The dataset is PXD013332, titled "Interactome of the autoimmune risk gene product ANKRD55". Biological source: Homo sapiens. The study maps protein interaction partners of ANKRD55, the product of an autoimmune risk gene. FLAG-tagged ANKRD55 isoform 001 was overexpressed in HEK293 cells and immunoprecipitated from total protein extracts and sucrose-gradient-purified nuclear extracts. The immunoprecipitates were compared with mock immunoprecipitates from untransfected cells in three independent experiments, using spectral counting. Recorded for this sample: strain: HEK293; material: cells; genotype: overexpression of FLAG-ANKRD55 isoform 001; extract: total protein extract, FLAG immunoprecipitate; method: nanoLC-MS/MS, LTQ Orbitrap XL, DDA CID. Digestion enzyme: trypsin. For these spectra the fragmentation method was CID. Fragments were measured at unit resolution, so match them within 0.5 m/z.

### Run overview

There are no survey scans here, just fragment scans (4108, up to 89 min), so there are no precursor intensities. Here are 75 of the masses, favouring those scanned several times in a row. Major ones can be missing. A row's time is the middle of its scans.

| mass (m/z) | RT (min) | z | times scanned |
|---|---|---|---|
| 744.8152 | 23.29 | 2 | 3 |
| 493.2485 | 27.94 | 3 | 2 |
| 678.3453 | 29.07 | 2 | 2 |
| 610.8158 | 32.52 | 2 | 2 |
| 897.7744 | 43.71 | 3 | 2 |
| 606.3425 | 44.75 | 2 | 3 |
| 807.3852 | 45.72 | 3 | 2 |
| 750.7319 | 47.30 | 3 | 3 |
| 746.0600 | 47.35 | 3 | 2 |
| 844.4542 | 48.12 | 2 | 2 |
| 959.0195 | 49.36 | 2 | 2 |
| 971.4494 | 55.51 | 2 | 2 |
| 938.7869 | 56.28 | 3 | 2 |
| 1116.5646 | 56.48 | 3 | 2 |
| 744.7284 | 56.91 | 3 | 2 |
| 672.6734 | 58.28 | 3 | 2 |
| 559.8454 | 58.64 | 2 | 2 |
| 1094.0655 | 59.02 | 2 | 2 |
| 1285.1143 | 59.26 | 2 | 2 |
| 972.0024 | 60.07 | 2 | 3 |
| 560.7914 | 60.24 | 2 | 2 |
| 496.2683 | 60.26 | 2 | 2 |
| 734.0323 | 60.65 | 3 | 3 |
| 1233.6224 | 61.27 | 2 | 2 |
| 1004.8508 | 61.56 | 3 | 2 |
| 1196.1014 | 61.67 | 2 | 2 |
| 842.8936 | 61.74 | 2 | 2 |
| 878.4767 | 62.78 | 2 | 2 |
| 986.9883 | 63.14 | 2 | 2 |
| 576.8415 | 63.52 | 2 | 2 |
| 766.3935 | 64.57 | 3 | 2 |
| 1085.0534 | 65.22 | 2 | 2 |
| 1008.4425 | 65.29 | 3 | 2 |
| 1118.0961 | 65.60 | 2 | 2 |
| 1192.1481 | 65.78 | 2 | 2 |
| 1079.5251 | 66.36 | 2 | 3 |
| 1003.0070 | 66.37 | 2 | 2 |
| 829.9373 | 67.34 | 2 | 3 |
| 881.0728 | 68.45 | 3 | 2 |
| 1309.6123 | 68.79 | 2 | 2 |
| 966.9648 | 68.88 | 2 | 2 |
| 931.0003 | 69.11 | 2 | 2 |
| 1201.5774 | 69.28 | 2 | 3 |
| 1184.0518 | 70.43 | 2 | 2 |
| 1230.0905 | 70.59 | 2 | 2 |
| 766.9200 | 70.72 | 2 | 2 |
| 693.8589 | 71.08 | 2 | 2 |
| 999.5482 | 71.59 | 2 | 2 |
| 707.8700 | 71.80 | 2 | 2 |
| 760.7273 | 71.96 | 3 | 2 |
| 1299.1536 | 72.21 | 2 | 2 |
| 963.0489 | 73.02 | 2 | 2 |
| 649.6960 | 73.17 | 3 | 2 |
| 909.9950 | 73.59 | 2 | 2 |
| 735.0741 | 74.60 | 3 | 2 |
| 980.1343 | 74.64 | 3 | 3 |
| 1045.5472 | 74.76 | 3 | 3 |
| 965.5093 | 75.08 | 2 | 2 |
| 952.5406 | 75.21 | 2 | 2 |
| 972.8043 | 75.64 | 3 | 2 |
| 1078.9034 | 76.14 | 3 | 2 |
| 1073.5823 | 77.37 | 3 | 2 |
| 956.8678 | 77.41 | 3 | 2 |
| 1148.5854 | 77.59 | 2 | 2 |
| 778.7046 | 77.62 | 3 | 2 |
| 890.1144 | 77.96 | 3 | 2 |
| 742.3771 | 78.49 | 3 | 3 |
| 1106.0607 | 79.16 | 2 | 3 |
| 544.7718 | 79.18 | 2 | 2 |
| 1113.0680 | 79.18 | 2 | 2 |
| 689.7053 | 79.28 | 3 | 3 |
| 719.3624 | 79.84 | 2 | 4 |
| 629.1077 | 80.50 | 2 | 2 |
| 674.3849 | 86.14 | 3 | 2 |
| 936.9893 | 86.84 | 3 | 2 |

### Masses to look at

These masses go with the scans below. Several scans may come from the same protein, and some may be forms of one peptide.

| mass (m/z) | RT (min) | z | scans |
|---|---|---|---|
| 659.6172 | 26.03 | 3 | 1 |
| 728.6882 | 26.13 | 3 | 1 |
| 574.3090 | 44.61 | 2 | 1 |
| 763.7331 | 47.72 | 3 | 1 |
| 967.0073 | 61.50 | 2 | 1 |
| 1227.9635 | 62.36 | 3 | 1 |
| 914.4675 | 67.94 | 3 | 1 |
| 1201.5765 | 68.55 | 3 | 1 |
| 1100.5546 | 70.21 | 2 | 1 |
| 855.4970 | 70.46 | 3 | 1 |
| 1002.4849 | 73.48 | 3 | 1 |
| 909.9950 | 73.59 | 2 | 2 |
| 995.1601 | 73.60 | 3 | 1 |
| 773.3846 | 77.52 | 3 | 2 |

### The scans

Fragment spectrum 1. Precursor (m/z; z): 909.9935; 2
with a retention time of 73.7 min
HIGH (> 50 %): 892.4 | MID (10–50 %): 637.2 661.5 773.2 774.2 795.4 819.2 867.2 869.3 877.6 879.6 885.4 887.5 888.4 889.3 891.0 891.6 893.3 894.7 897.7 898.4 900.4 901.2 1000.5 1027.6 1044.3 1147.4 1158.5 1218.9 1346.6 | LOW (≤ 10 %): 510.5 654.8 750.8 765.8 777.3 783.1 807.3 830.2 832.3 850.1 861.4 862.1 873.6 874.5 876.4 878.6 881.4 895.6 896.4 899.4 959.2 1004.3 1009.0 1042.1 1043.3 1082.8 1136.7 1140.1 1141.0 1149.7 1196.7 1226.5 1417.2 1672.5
Matched peaks: 661.5 is y5; 887.5 is y7 +LL; 1000.5 is y8 +L; 1147.4 is y9 +F; 1346.6 is y12 +GAA; 765.8 is y14^2 +LA; 819.2 is b9; 1158.5 is b12 +LLL; 1672.5 is b16; 869.3 is y7-H2O; 888.4 is y7 M+1
Top hit: NSSLAGAAFLLLC(triox)LLHK (moderate, 65%); alternatively another sequence or form (very weak, 35%)

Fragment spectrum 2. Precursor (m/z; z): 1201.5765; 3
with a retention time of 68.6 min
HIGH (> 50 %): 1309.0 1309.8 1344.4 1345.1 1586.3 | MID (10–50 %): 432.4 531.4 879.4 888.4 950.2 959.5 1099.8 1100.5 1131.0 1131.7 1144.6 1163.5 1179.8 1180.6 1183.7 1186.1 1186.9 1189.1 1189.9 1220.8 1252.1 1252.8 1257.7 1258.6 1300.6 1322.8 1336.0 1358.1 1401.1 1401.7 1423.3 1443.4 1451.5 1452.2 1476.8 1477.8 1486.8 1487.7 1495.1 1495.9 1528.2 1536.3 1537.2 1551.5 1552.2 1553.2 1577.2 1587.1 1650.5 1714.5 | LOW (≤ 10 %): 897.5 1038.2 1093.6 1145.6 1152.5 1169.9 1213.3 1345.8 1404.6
Matched peaks: 432.4 is y3 +QER; 531.4 is y4 +V; 888.4 is y7 +EEV; 959.5 is y8 +A; 1144.6 is y10 +GQ; 1257.7 is y11 +L; 1404.6 is y12 +M(ox); 1038.2 is y18^2; 1131.0 is y20^2 +GE; 1252.1 is y22^2 +LE; 1309.0 is y23^2 +N; 1344.4 is y24^2 +A; 1401.1 is y25^2 +L; 1451.5 is y26^2 +T; 1495.1 is y27^2 +S; 1552.2 is y28^2 +L; 1258.6 is b25^2; 1322.8 is b26^2 +Q; 1358.1 is b27^2 +A; 1537.2 is b30^2 +EEV; 1586.3 is b31^2 +V; 1093.6 is y19-H2O^2; 897.5 is b10-H2O; 1100.5 is b12 or b22^2; 1145.6 is y10 M+1
Top hit: ASGATILSTLANLEGEETFEAAM(ox)LGQAEEVVQER + a sodium ion in place of a proton (+21.982 Da) (site open) (strong, 90%)

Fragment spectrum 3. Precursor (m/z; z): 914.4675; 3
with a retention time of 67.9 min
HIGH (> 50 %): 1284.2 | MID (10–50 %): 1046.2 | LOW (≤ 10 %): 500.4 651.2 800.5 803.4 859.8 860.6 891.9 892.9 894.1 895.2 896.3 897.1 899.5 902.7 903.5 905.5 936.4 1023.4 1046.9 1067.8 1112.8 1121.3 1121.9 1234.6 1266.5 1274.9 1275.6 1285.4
Matched peaks: 500.4 is y4; 651.2 is y5 +C(triox); 859.8 is b15^2; 1046.2 is b18^2 +KDE; 1121.9 is b19^2 +C(triox); 1234.6 is b21^2 +PE; 1284.2 is b22^2 +V
Top hit: DNTIEHLLPLFLAQLKDEC(triox)PEVR (weak, 40%); alternatively another sequence or form (weak, 60%)

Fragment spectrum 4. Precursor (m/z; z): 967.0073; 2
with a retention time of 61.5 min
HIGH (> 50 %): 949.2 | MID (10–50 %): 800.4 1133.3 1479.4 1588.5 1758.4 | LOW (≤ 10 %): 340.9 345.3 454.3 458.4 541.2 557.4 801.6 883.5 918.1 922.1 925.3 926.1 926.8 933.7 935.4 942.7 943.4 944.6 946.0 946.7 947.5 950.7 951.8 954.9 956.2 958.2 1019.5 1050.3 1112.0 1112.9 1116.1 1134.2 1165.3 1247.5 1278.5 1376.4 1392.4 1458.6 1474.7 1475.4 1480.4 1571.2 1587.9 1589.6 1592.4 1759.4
Matched peaks: 345.3 is y3 +GIR; 557.4 is y5 +VI; 800.4 is y7 +NE; 1165.3 is y10 +DC(triox)V; 1392.4 is y12 +NL; 1479.4 is y13 +S; 1592.4 is y14 +I; 454.3 is b4; 1133.3 is b10; 1376.4 is b12 +NE; 1475.4 is b13 +V; 1588.5 is b14 +I; 801.6 is y7 M+1; 1134.2 is b10 M+1; 1480.4 is y13 M+1; 1589.6 is b14 M+1
Top hit: LNIISNLDC(triox)VNEVIGIR (moderate, 75%); alternatively another sequence or form (very weak, 25%)

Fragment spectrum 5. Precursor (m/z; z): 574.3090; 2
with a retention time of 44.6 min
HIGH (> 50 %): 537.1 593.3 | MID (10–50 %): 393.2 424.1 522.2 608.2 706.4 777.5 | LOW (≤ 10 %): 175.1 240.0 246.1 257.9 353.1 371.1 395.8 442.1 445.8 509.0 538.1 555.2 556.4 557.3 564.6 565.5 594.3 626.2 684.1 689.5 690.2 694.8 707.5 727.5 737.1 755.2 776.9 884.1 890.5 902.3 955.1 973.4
Matched peaks: 175.1 is y1 +R; 246.1 is y2 +A; 393.2 is y3 +F; 522.2 is y4 +E; 593.3 is y5 +A; 706.4 is y6 +I; 777.5 is y7 +A; 890.5 is y8 +L; 555.2 is b5; 689.5 is y6-NH3; 240.0 is b2-H2O; 353.1 is b3-H2O; 424.1 is b4-H2O; 565.5 is precursor-H2O^2; 556.4 is b5 M+1; 594.3 is y5 M+1; 707.5 is y6 M+1
Top hit: EQLAIAEFAR (very strong, 99%)

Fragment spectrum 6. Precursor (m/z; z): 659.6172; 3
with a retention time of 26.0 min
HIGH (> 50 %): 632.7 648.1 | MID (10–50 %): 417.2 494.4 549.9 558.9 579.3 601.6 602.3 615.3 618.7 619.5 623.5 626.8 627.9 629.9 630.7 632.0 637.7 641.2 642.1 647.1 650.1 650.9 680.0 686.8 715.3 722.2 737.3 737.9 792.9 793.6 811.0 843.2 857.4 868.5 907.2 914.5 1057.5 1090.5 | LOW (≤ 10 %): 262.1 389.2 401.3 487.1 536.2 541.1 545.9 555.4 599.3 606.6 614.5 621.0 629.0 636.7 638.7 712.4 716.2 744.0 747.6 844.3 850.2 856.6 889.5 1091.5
Matched peaks: 389.2 is y3 +NQK; 536.2 is y4 +M(ox); 722.2 is y6 +GE; 850.2 is y7 +Q; 494.4 is y8^2 +H; 558.9 is y9^2 +E; 623.5 is y10^2 +E; 680.0 is y11^2 +L; 737.3 is y12^2 +D; 811.0 is y13^2 +M(ox); 541.1 is y13^3; 868.5 is y14^2 +D; 715.3 is b6-NH3; 555.4 is b9-H2O^2; 712.4 is b12-H2O^2; 716.2 is b6-NH3 M+1
Top hit: QLDM(ox)DLEEHQGEM(ox)NQK (very strong, 99%)

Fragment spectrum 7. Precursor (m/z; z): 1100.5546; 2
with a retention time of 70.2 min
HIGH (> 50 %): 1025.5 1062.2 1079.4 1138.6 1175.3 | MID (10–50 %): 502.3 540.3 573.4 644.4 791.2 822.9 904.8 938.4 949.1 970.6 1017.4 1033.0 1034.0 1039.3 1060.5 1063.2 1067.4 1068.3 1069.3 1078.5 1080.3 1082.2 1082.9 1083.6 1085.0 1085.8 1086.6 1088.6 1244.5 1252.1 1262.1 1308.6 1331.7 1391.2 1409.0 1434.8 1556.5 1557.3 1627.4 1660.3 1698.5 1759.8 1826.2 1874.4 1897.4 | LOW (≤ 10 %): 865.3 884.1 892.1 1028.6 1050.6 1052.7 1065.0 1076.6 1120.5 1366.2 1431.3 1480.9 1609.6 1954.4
Matched peaks: 502.3 is y5; 573.4 is y6 +A; 644.4 is y7 +A; 791.2 is y8 +F; 938.4 is y9 +F; 1025.5 is y10 +S; 1138.6 is y11 +L; 1308.6 is y13 +GI; 1759.8 is y18; 540.3 is b5; 892.1 is b9; 949.1 is b10 +G; 1062.2 is b11 +I; 1175.3 is b12 +L; 1556.5 is b15 +SFF; 1627.4 is b16 +A; 1698.5 is b17 +A; 1120.5 is y11-H2O; 1244.5 is b13-H2O; 1609.6 is b16-H2O; 1063.2 is b11 M+1
Top hit: IVLDVGC(triox)GSGILSFFAAQAGAR (strong, 85%); alternatively another sequence or form (very weak, 15%)

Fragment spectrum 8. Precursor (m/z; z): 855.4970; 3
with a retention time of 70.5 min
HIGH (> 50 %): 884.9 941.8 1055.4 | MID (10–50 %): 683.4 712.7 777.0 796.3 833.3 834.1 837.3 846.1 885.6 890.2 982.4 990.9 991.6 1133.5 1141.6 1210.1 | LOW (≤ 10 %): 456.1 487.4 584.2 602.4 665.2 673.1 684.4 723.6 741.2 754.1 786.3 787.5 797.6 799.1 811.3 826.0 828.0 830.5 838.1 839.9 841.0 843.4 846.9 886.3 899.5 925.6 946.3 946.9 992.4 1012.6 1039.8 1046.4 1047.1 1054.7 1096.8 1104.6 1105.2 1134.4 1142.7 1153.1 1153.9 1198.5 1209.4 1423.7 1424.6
Matched peaks: none made
Top hit: no reliable match

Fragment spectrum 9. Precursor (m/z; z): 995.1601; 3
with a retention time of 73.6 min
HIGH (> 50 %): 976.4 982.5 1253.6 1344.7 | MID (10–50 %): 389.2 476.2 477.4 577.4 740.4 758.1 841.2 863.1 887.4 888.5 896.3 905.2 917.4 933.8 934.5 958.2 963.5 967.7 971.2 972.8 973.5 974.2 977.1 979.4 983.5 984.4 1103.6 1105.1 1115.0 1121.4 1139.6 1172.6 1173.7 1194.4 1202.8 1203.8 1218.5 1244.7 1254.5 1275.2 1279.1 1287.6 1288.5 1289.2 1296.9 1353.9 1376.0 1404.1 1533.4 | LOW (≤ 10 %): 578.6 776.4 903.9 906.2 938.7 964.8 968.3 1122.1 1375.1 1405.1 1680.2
Matched peaks: 577.4 is y5; 740.4 is y6 +Y; 887.4 is y7 +F; 1287.6 is y11; 776.4 is b8; 976.4 is b10 +SI; 1218.5 is b12 +EI; 984.4 is y8-H2O; 982.5 is b19-H2O^2; 389.2 is y3 or b4; 476.2 is y4 or b5; 1289.2 is b24-H2O^2 or y23-H2O^2; 578.6 is y5 M+1; 888.5 is y7 M+1
Top hit: TLSSSTQASIEIDSLYEGVDFYTSITR (strong, 90%)

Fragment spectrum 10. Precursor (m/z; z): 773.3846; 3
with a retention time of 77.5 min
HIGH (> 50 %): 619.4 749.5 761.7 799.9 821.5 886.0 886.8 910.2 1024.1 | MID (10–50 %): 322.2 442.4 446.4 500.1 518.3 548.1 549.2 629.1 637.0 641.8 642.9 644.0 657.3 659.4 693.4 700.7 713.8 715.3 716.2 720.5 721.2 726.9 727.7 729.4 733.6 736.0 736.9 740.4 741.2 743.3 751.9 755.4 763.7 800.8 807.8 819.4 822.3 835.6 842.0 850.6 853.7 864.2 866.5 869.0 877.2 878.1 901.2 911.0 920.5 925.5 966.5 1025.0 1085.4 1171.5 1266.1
Matched peaks: 322.2 is y2 +FR; 548.1 is y4 +PE; 619.4 is y5 +A; 720.5 is y6 +T; 821.5 is y7 +T; 920.5 is y8 +V; 853.7 is y14^2; 910.2 is y15^2 +L; 966.5 is y16^2 +I; 1024.1 is y17^2 +D; 1171.5 is b10; 642.9 is b11^2 +L; 749.5 is b13^2 +NV; 799.9 is b14^2 +T; 850.6 is b15^2 +T; 886.0 is b16^2 +A; 740.4 is b13-H2O^2; 877.2 is b16-H2O^2; 925.5 is b17-H2O^2; 549.2 is y4 M+1
Top hit: GDVDILM(ox)EFLLNVTTAPEFR with a sodium ion in place of a proton (+21.982 Da) (unlocalised) (strong, 90%)

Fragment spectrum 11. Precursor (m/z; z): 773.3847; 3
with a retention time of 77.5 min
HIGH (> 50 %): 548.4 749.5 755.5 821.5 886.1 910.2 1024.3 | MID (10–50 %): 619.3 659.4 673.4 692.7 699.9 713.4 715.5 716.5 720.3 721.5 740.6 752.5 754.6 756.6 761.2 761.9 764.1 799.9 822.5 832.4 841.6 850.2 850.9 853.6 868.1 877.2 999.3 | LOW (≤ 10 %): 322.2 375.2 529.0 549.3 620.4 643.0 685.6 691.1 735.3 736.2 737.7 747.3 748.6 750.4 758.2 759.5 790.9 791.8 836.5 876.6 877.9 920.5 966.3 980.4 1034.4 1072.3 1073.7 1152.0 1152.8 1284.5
Same precursor as scan 10 and at about the same time. Shared peaks include that scan's y4, y5, y6, y7, y8, y14^2, y15^2 and y17^2.
Matched peaks: 322.2 is y2 +FR; 548.4 is y4 +PE; 619.3 is y5 +A; 720.3 is y6 +T; 821.5 is y7 +T; 920.5 is y8 +V; 1034.4 is y9 +N; 853.6 is y14^2; 910.2 is y15^2 +L; 1024.3 is y17^2 +DI; 1073.7 is y18^2 +V; 1284.5 is b11; 643.0 is b11^2; 699.9 is b12^2 +N; 749.5 is b13^2 +V; 799.9 is b14^2 +T; 850.9 is b15^2 +T; 886.1 is b16^2 +A; 999.3 is b18^2 +PE; 691.1 is b12-H2O^2; 790.9 is b14-H2O^2; 841.6 is b15-H2O^2; 877.2 is b16-H2O^2; 549.3 is y4 M+1; 620.4 is y5 M+1; 721.5 is y6 M+1; 822.5 is y7 M+1
Top hit: GDVDILM(ox)EFLLNVTTAPEFR + a sodium ion in place of a proton (+21.982 Da) (site open) (strong, 90%)

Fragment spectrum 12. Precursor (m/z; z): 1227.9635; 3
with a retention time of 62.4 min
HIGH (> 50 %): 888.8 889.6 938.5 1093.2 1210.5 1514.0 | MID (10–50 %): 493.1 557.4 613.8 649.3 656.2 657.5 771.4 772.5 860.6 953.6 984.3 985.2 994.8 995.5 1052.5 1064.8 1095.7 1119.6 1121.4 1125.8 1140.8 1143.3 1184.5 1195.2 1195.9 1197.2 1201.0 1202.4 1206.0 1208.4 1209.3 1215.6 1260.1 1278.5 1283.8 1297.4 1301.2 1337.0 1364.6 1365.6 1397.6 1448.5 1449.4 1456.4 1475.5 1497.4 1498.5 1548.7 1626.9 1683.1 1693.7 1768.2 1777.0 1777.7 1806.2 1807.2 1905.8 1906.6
Matched peaks: 656.2 is y6; 771.4 is y7 +D; 984.3 is y9 +GR; 557.4 is y10^2 +E; 613.8 is y11^2 +L; 1297.4 is y12 +A; 649.3 is y12^2; 1448.5 is y13 +C(triox); 860.6 is y16^2 +SAL; 888.8 is y17^2 +G; 938.5 is y18^2 +V; 995.5 is y19^2 +I; 1093.2 is y21^2 +PV; 1301.2 is y25^2; 1365.6 is y26^2 +K; 1475.5 is y28^2 +GY; 1548.7 is y29^2 +F; 1777.0 is y33^2; 1693.7 is b15; 1905.8 is b17 +IV; 953.6 is b17^2; 1456.4 is b27^2; 1514.0 is b28^2 +D; 1626.9 is b30^2 +PE; 1683.1 is b31^2 +L; 1121.4 is b10-NH3; 772.5 is y7 M+1; 1449.4 is y13 M+1
Top hit: ELLTEFGYKGEETPVIVGSALC(triox)ALEGRDPELGLK (strong, 90%)

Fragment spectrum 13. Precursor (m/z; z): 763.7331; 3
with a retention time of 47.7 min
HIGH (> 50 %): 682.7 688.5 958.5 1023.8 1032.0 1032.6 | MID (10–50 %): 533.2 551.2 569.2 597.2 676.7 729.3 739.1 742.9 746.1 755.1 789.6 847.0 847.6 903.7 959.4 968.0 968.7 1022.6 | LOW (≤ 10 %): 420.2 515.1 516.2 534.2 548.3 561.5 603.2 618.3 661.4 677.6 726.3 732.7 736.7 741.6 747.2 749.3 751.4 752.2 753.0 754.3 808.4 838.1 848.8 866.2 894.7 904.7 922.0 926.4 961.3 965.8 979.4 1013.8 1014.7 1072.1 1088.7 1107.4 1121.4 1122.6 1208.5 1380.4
Matched peaks: 751.4 is y6; 979.4 is y8 +LD; 618.3 is y10^2 +QQ; 682.7 is y11^2 +Q; 739.1 is y12^2 +L; 789.6 is y13^2 +T; 847.0 is y14^2 +D; 903.7 is y15^2 +L; 968.0 is y16^2 +E; 1032.0 is y17^2 +Q; 688.5 is y17^3; 1088.7 is y18^2 +L; 926.4 is b8; 1072.1 is b18^2
Top hit: LLQELDTLQQQLDSQNM(ox)KK (very strong, 99%)

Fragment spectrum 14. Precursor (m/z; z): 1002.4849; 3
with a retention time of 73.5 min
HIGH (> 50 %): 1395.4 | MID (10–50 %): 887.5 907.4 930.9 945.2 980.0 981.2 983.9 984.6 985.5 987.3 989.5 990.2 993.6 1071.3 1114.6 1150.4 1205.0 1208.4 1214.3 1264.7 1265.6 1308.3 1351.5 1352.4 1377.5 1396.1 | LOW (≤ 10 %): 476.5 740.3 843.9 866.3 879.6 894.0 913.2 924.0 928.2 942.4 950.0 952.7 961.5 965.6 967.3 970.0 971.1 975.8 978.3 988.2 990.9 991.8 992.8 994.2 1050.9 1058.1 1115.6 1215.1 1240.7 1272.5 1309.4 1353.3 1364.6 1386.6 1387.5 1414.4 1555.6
Matched peaks: 740.3 is y6; 887.5 is y7 +F; 1396.1 is y25^2; 1555.6 is b15; 984.6 is y8-H2O; 993.6 is b19-H2O^2; 985.5 is y8-H2O M+1
Top hit: TLSSSTQASIEIDSLYEGVDFYTSITR with a sodium ion in place of a proton (+21.982 Da); the site is not settled (weak, 40%); alternatively another sequence or form (weak, 60%)

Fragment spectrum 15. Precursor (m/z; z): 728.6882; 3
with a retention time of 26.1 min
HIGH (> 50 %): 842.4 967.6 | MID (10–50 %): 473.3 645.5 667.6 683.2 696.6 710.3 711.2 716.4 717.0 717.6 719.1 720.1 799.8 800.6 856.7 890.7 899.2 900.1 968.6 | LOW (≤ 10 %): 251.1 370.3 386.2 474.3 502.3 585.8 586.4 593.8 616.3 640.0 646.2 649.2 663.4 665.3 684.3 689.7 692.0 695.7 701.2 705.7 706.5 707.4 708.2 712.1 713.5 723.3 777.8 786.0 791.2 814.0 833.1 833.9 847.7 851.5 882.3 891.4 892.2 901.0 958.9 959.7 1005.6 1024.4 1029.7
Matched peaks: 899.2 is y20^2; 701.2 is b8; 842.4 is b20^2; 1005.6 is b23^2 +RVA; 890.7 is y20-H2O^2; 683.2 is b8-H2O
Top hit: AFPAAGDAGEGAPGGGSSPERVAR (moderate, 75%); alternatively another sequence or form (very weak, 25%)

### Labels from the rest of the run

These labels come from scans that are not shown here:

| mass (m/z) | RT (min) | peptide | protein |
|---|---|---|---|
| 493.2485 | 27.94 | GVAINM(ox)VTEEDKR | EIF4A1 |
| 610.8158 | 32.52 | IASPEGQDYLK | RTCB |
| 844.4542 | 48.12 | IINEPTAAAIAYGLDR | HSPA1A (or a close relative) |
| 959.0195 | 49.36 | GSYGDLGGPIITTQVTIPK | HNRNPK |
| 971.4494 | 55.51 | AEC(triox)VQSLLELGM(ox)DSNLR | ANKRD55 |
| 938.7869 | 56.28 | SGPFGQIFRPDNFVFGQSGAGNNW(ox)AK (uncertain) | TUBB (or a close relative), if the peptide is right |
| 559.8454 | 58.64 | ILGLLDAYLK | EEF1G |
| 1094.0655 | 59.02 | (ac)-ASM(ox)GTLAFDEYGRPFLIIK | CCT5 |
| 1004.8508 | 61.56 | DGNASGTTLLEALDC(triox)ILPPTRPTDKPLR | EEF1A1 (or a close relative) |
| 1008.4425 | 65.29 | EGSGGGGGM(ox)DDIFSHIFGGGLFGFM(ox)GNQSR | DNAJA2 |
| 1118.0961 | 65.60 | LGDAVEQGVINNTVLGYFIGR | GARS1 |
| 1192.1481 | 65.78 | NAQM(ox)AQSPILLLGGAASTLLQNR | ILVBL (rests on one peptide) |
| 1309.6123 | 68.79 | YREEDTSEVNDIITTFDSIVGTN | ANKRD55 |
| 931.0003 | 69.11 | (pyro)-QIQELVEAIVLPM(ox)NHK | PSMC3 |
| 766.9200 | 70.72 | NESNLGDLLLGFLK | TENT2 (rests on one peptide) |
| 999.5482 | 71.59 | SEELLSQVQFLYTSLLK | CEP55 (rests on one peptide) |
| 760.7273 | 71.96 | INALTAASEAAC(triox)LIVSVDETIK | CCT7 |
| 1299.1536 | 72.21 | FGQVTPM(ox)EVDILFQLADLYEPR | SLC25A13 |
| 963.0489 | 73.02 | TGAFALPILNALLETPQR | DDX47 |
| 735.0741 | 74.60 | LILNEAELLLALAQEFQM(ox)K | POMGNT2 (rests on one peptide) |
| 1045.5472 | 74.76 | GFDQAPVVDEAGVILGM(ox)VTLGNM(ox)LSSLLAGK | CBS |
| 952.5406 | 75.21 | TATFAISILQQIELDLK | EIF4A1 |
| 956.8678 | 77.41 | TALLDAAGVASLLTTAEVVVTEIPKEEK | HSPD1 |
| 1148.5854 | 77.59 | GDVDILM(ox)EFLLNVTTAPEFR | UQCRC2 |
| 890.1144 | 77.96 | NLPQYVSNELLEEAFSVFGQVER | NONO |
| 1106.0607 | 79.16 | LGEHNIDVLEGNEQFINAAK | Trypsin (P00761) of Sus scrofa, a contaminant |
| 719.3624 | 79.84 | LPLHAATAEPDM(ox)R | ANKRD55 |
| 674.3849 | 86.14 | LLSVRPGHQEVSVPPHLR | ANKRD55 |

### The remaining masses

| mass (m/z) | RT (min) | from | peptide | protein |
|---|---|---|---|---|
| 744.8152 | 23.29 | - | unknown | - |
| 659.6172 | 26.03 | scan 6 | QLDM(ox)DLEEHQGEM(ox)NQK | IFT74 |
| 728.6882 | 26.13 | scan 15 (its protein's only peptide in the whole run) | AFPAAGDAGEGAPGGGSSPERVAR (uncertain) | PROSER2, if the peptide is right (rests on one peptide) |
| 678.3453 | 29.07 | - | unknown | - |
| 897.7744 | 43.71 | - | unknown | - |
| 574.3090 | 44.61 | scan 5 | EQLAIAEFAR | TCP1 |
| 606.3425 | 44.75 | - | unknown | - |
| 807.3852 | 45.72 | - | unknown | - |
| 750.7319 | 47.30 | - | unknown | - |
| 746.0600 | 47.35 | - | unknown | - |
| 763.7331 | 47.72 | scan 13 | LLQELDTLQQQLDSQNM(ox)KK | IFT74 |
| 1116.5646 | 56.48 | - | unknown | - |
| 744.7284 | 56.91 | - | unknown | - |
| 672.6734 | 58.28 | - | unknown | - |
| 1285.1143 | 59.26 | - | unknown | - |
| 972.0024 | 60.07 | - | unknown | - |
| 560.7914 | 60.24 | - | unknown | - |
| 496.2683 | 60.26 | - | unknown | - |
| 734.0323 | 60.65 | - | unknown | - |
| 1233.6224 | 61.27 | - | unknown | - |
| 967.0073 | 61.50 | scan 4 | LNIISNLDC(triox)VNEVIGIR (uncertain) | PPP2R1A (or a close relative), if the peptide is right |
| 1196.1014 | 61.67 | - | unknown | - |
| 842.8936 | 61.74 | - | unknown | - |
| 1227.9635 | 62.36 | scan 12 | ELLTEFGYKGEETPVIVGSALC(triox)ALEGRDPELGLK | TUFM |
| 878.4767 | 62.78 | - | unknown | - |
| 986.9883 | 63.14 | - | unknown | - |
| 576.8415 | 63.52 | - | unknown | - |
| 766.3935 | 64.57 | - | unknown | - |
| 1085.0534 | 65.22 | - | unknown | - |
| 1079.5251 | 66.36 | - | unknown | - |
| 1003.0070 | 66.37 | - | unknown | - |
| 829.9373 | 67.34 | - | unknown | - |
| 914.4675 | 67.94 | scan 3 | DNTIEHLLPLFLAQLKDEC(triox)PEVR (only a guess) | PPP2R1A, if the peptide is right |
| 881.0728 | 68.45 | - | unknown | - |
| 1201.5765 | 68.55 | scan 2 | ASGATILSTLANLEGEETFEAAM(ox)LGQAEEVVQER with a sodium ion in place of a proton (+21.982 Da); the site is not settled | TCP1 |
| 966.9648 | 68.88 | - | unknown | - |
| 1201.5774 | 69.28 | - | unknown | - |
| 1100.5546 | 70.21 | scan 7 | IVLDVGC(triox)GSGILSFFAAQAGAR | CARM1 |
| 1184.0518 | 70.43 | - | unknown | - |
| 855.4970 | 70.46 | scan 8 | unknown | - |
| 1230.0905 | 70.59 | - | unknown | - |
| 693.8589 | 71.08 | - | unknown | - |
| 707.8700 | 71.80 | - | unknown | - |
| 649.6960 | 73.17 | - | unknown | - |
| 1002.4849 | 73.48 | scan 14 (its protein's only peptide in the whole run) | TLSSSTQASIEIDSLYEGVDFYTSITR, carrying a sodium ion in place of a proton (+21.982 Da) at an undetermined site (only a guess) | HSPA2, if the peptide is right (rests on one peptide) |
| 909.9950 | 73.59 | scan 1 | NSSLAGAAFLLLC(triox)LLHK (uncertain) | ABCD3, if the peptide is right |
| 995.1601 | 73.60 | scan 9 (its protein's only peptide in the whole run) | TLSSSTQASIEIDSLYEGVDFYTSITR | HSPA2 (rests on one peptide) |
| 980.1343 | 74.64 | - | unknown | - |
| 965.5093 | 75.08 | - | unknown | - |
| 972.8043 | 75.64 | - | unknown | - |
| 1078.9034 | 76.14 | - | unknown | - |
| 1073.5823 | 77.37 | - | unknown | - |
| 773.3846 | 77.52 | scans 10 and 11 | GDVDILM(ox)EFLLNVTTAPEFR plus a sodium ion in place of a proton (+21.982 Da), site not determined | UQCRC2 |
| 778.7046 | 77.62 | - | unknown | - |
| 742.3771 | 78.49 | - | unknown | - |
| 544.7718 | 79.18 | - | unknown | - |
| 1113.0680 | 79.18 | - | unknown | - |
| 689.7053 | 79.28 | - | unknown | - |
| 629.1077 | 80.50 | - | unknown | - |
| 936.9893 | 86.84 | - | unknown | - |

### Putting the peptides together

- Scans 2 and 5: 2 peptides of T-complex protein 1 subunit alpha (TCP1, P17987). These scans cover residues 322-355 and 434-443 of its 556 residues.
- Scans 6 and 13: 2 peptides of Intraflagellar transport protein 74 homolog (IFT74, Q96LB3). These scans cover residues 240-258 and 342-357 of its 600 residues.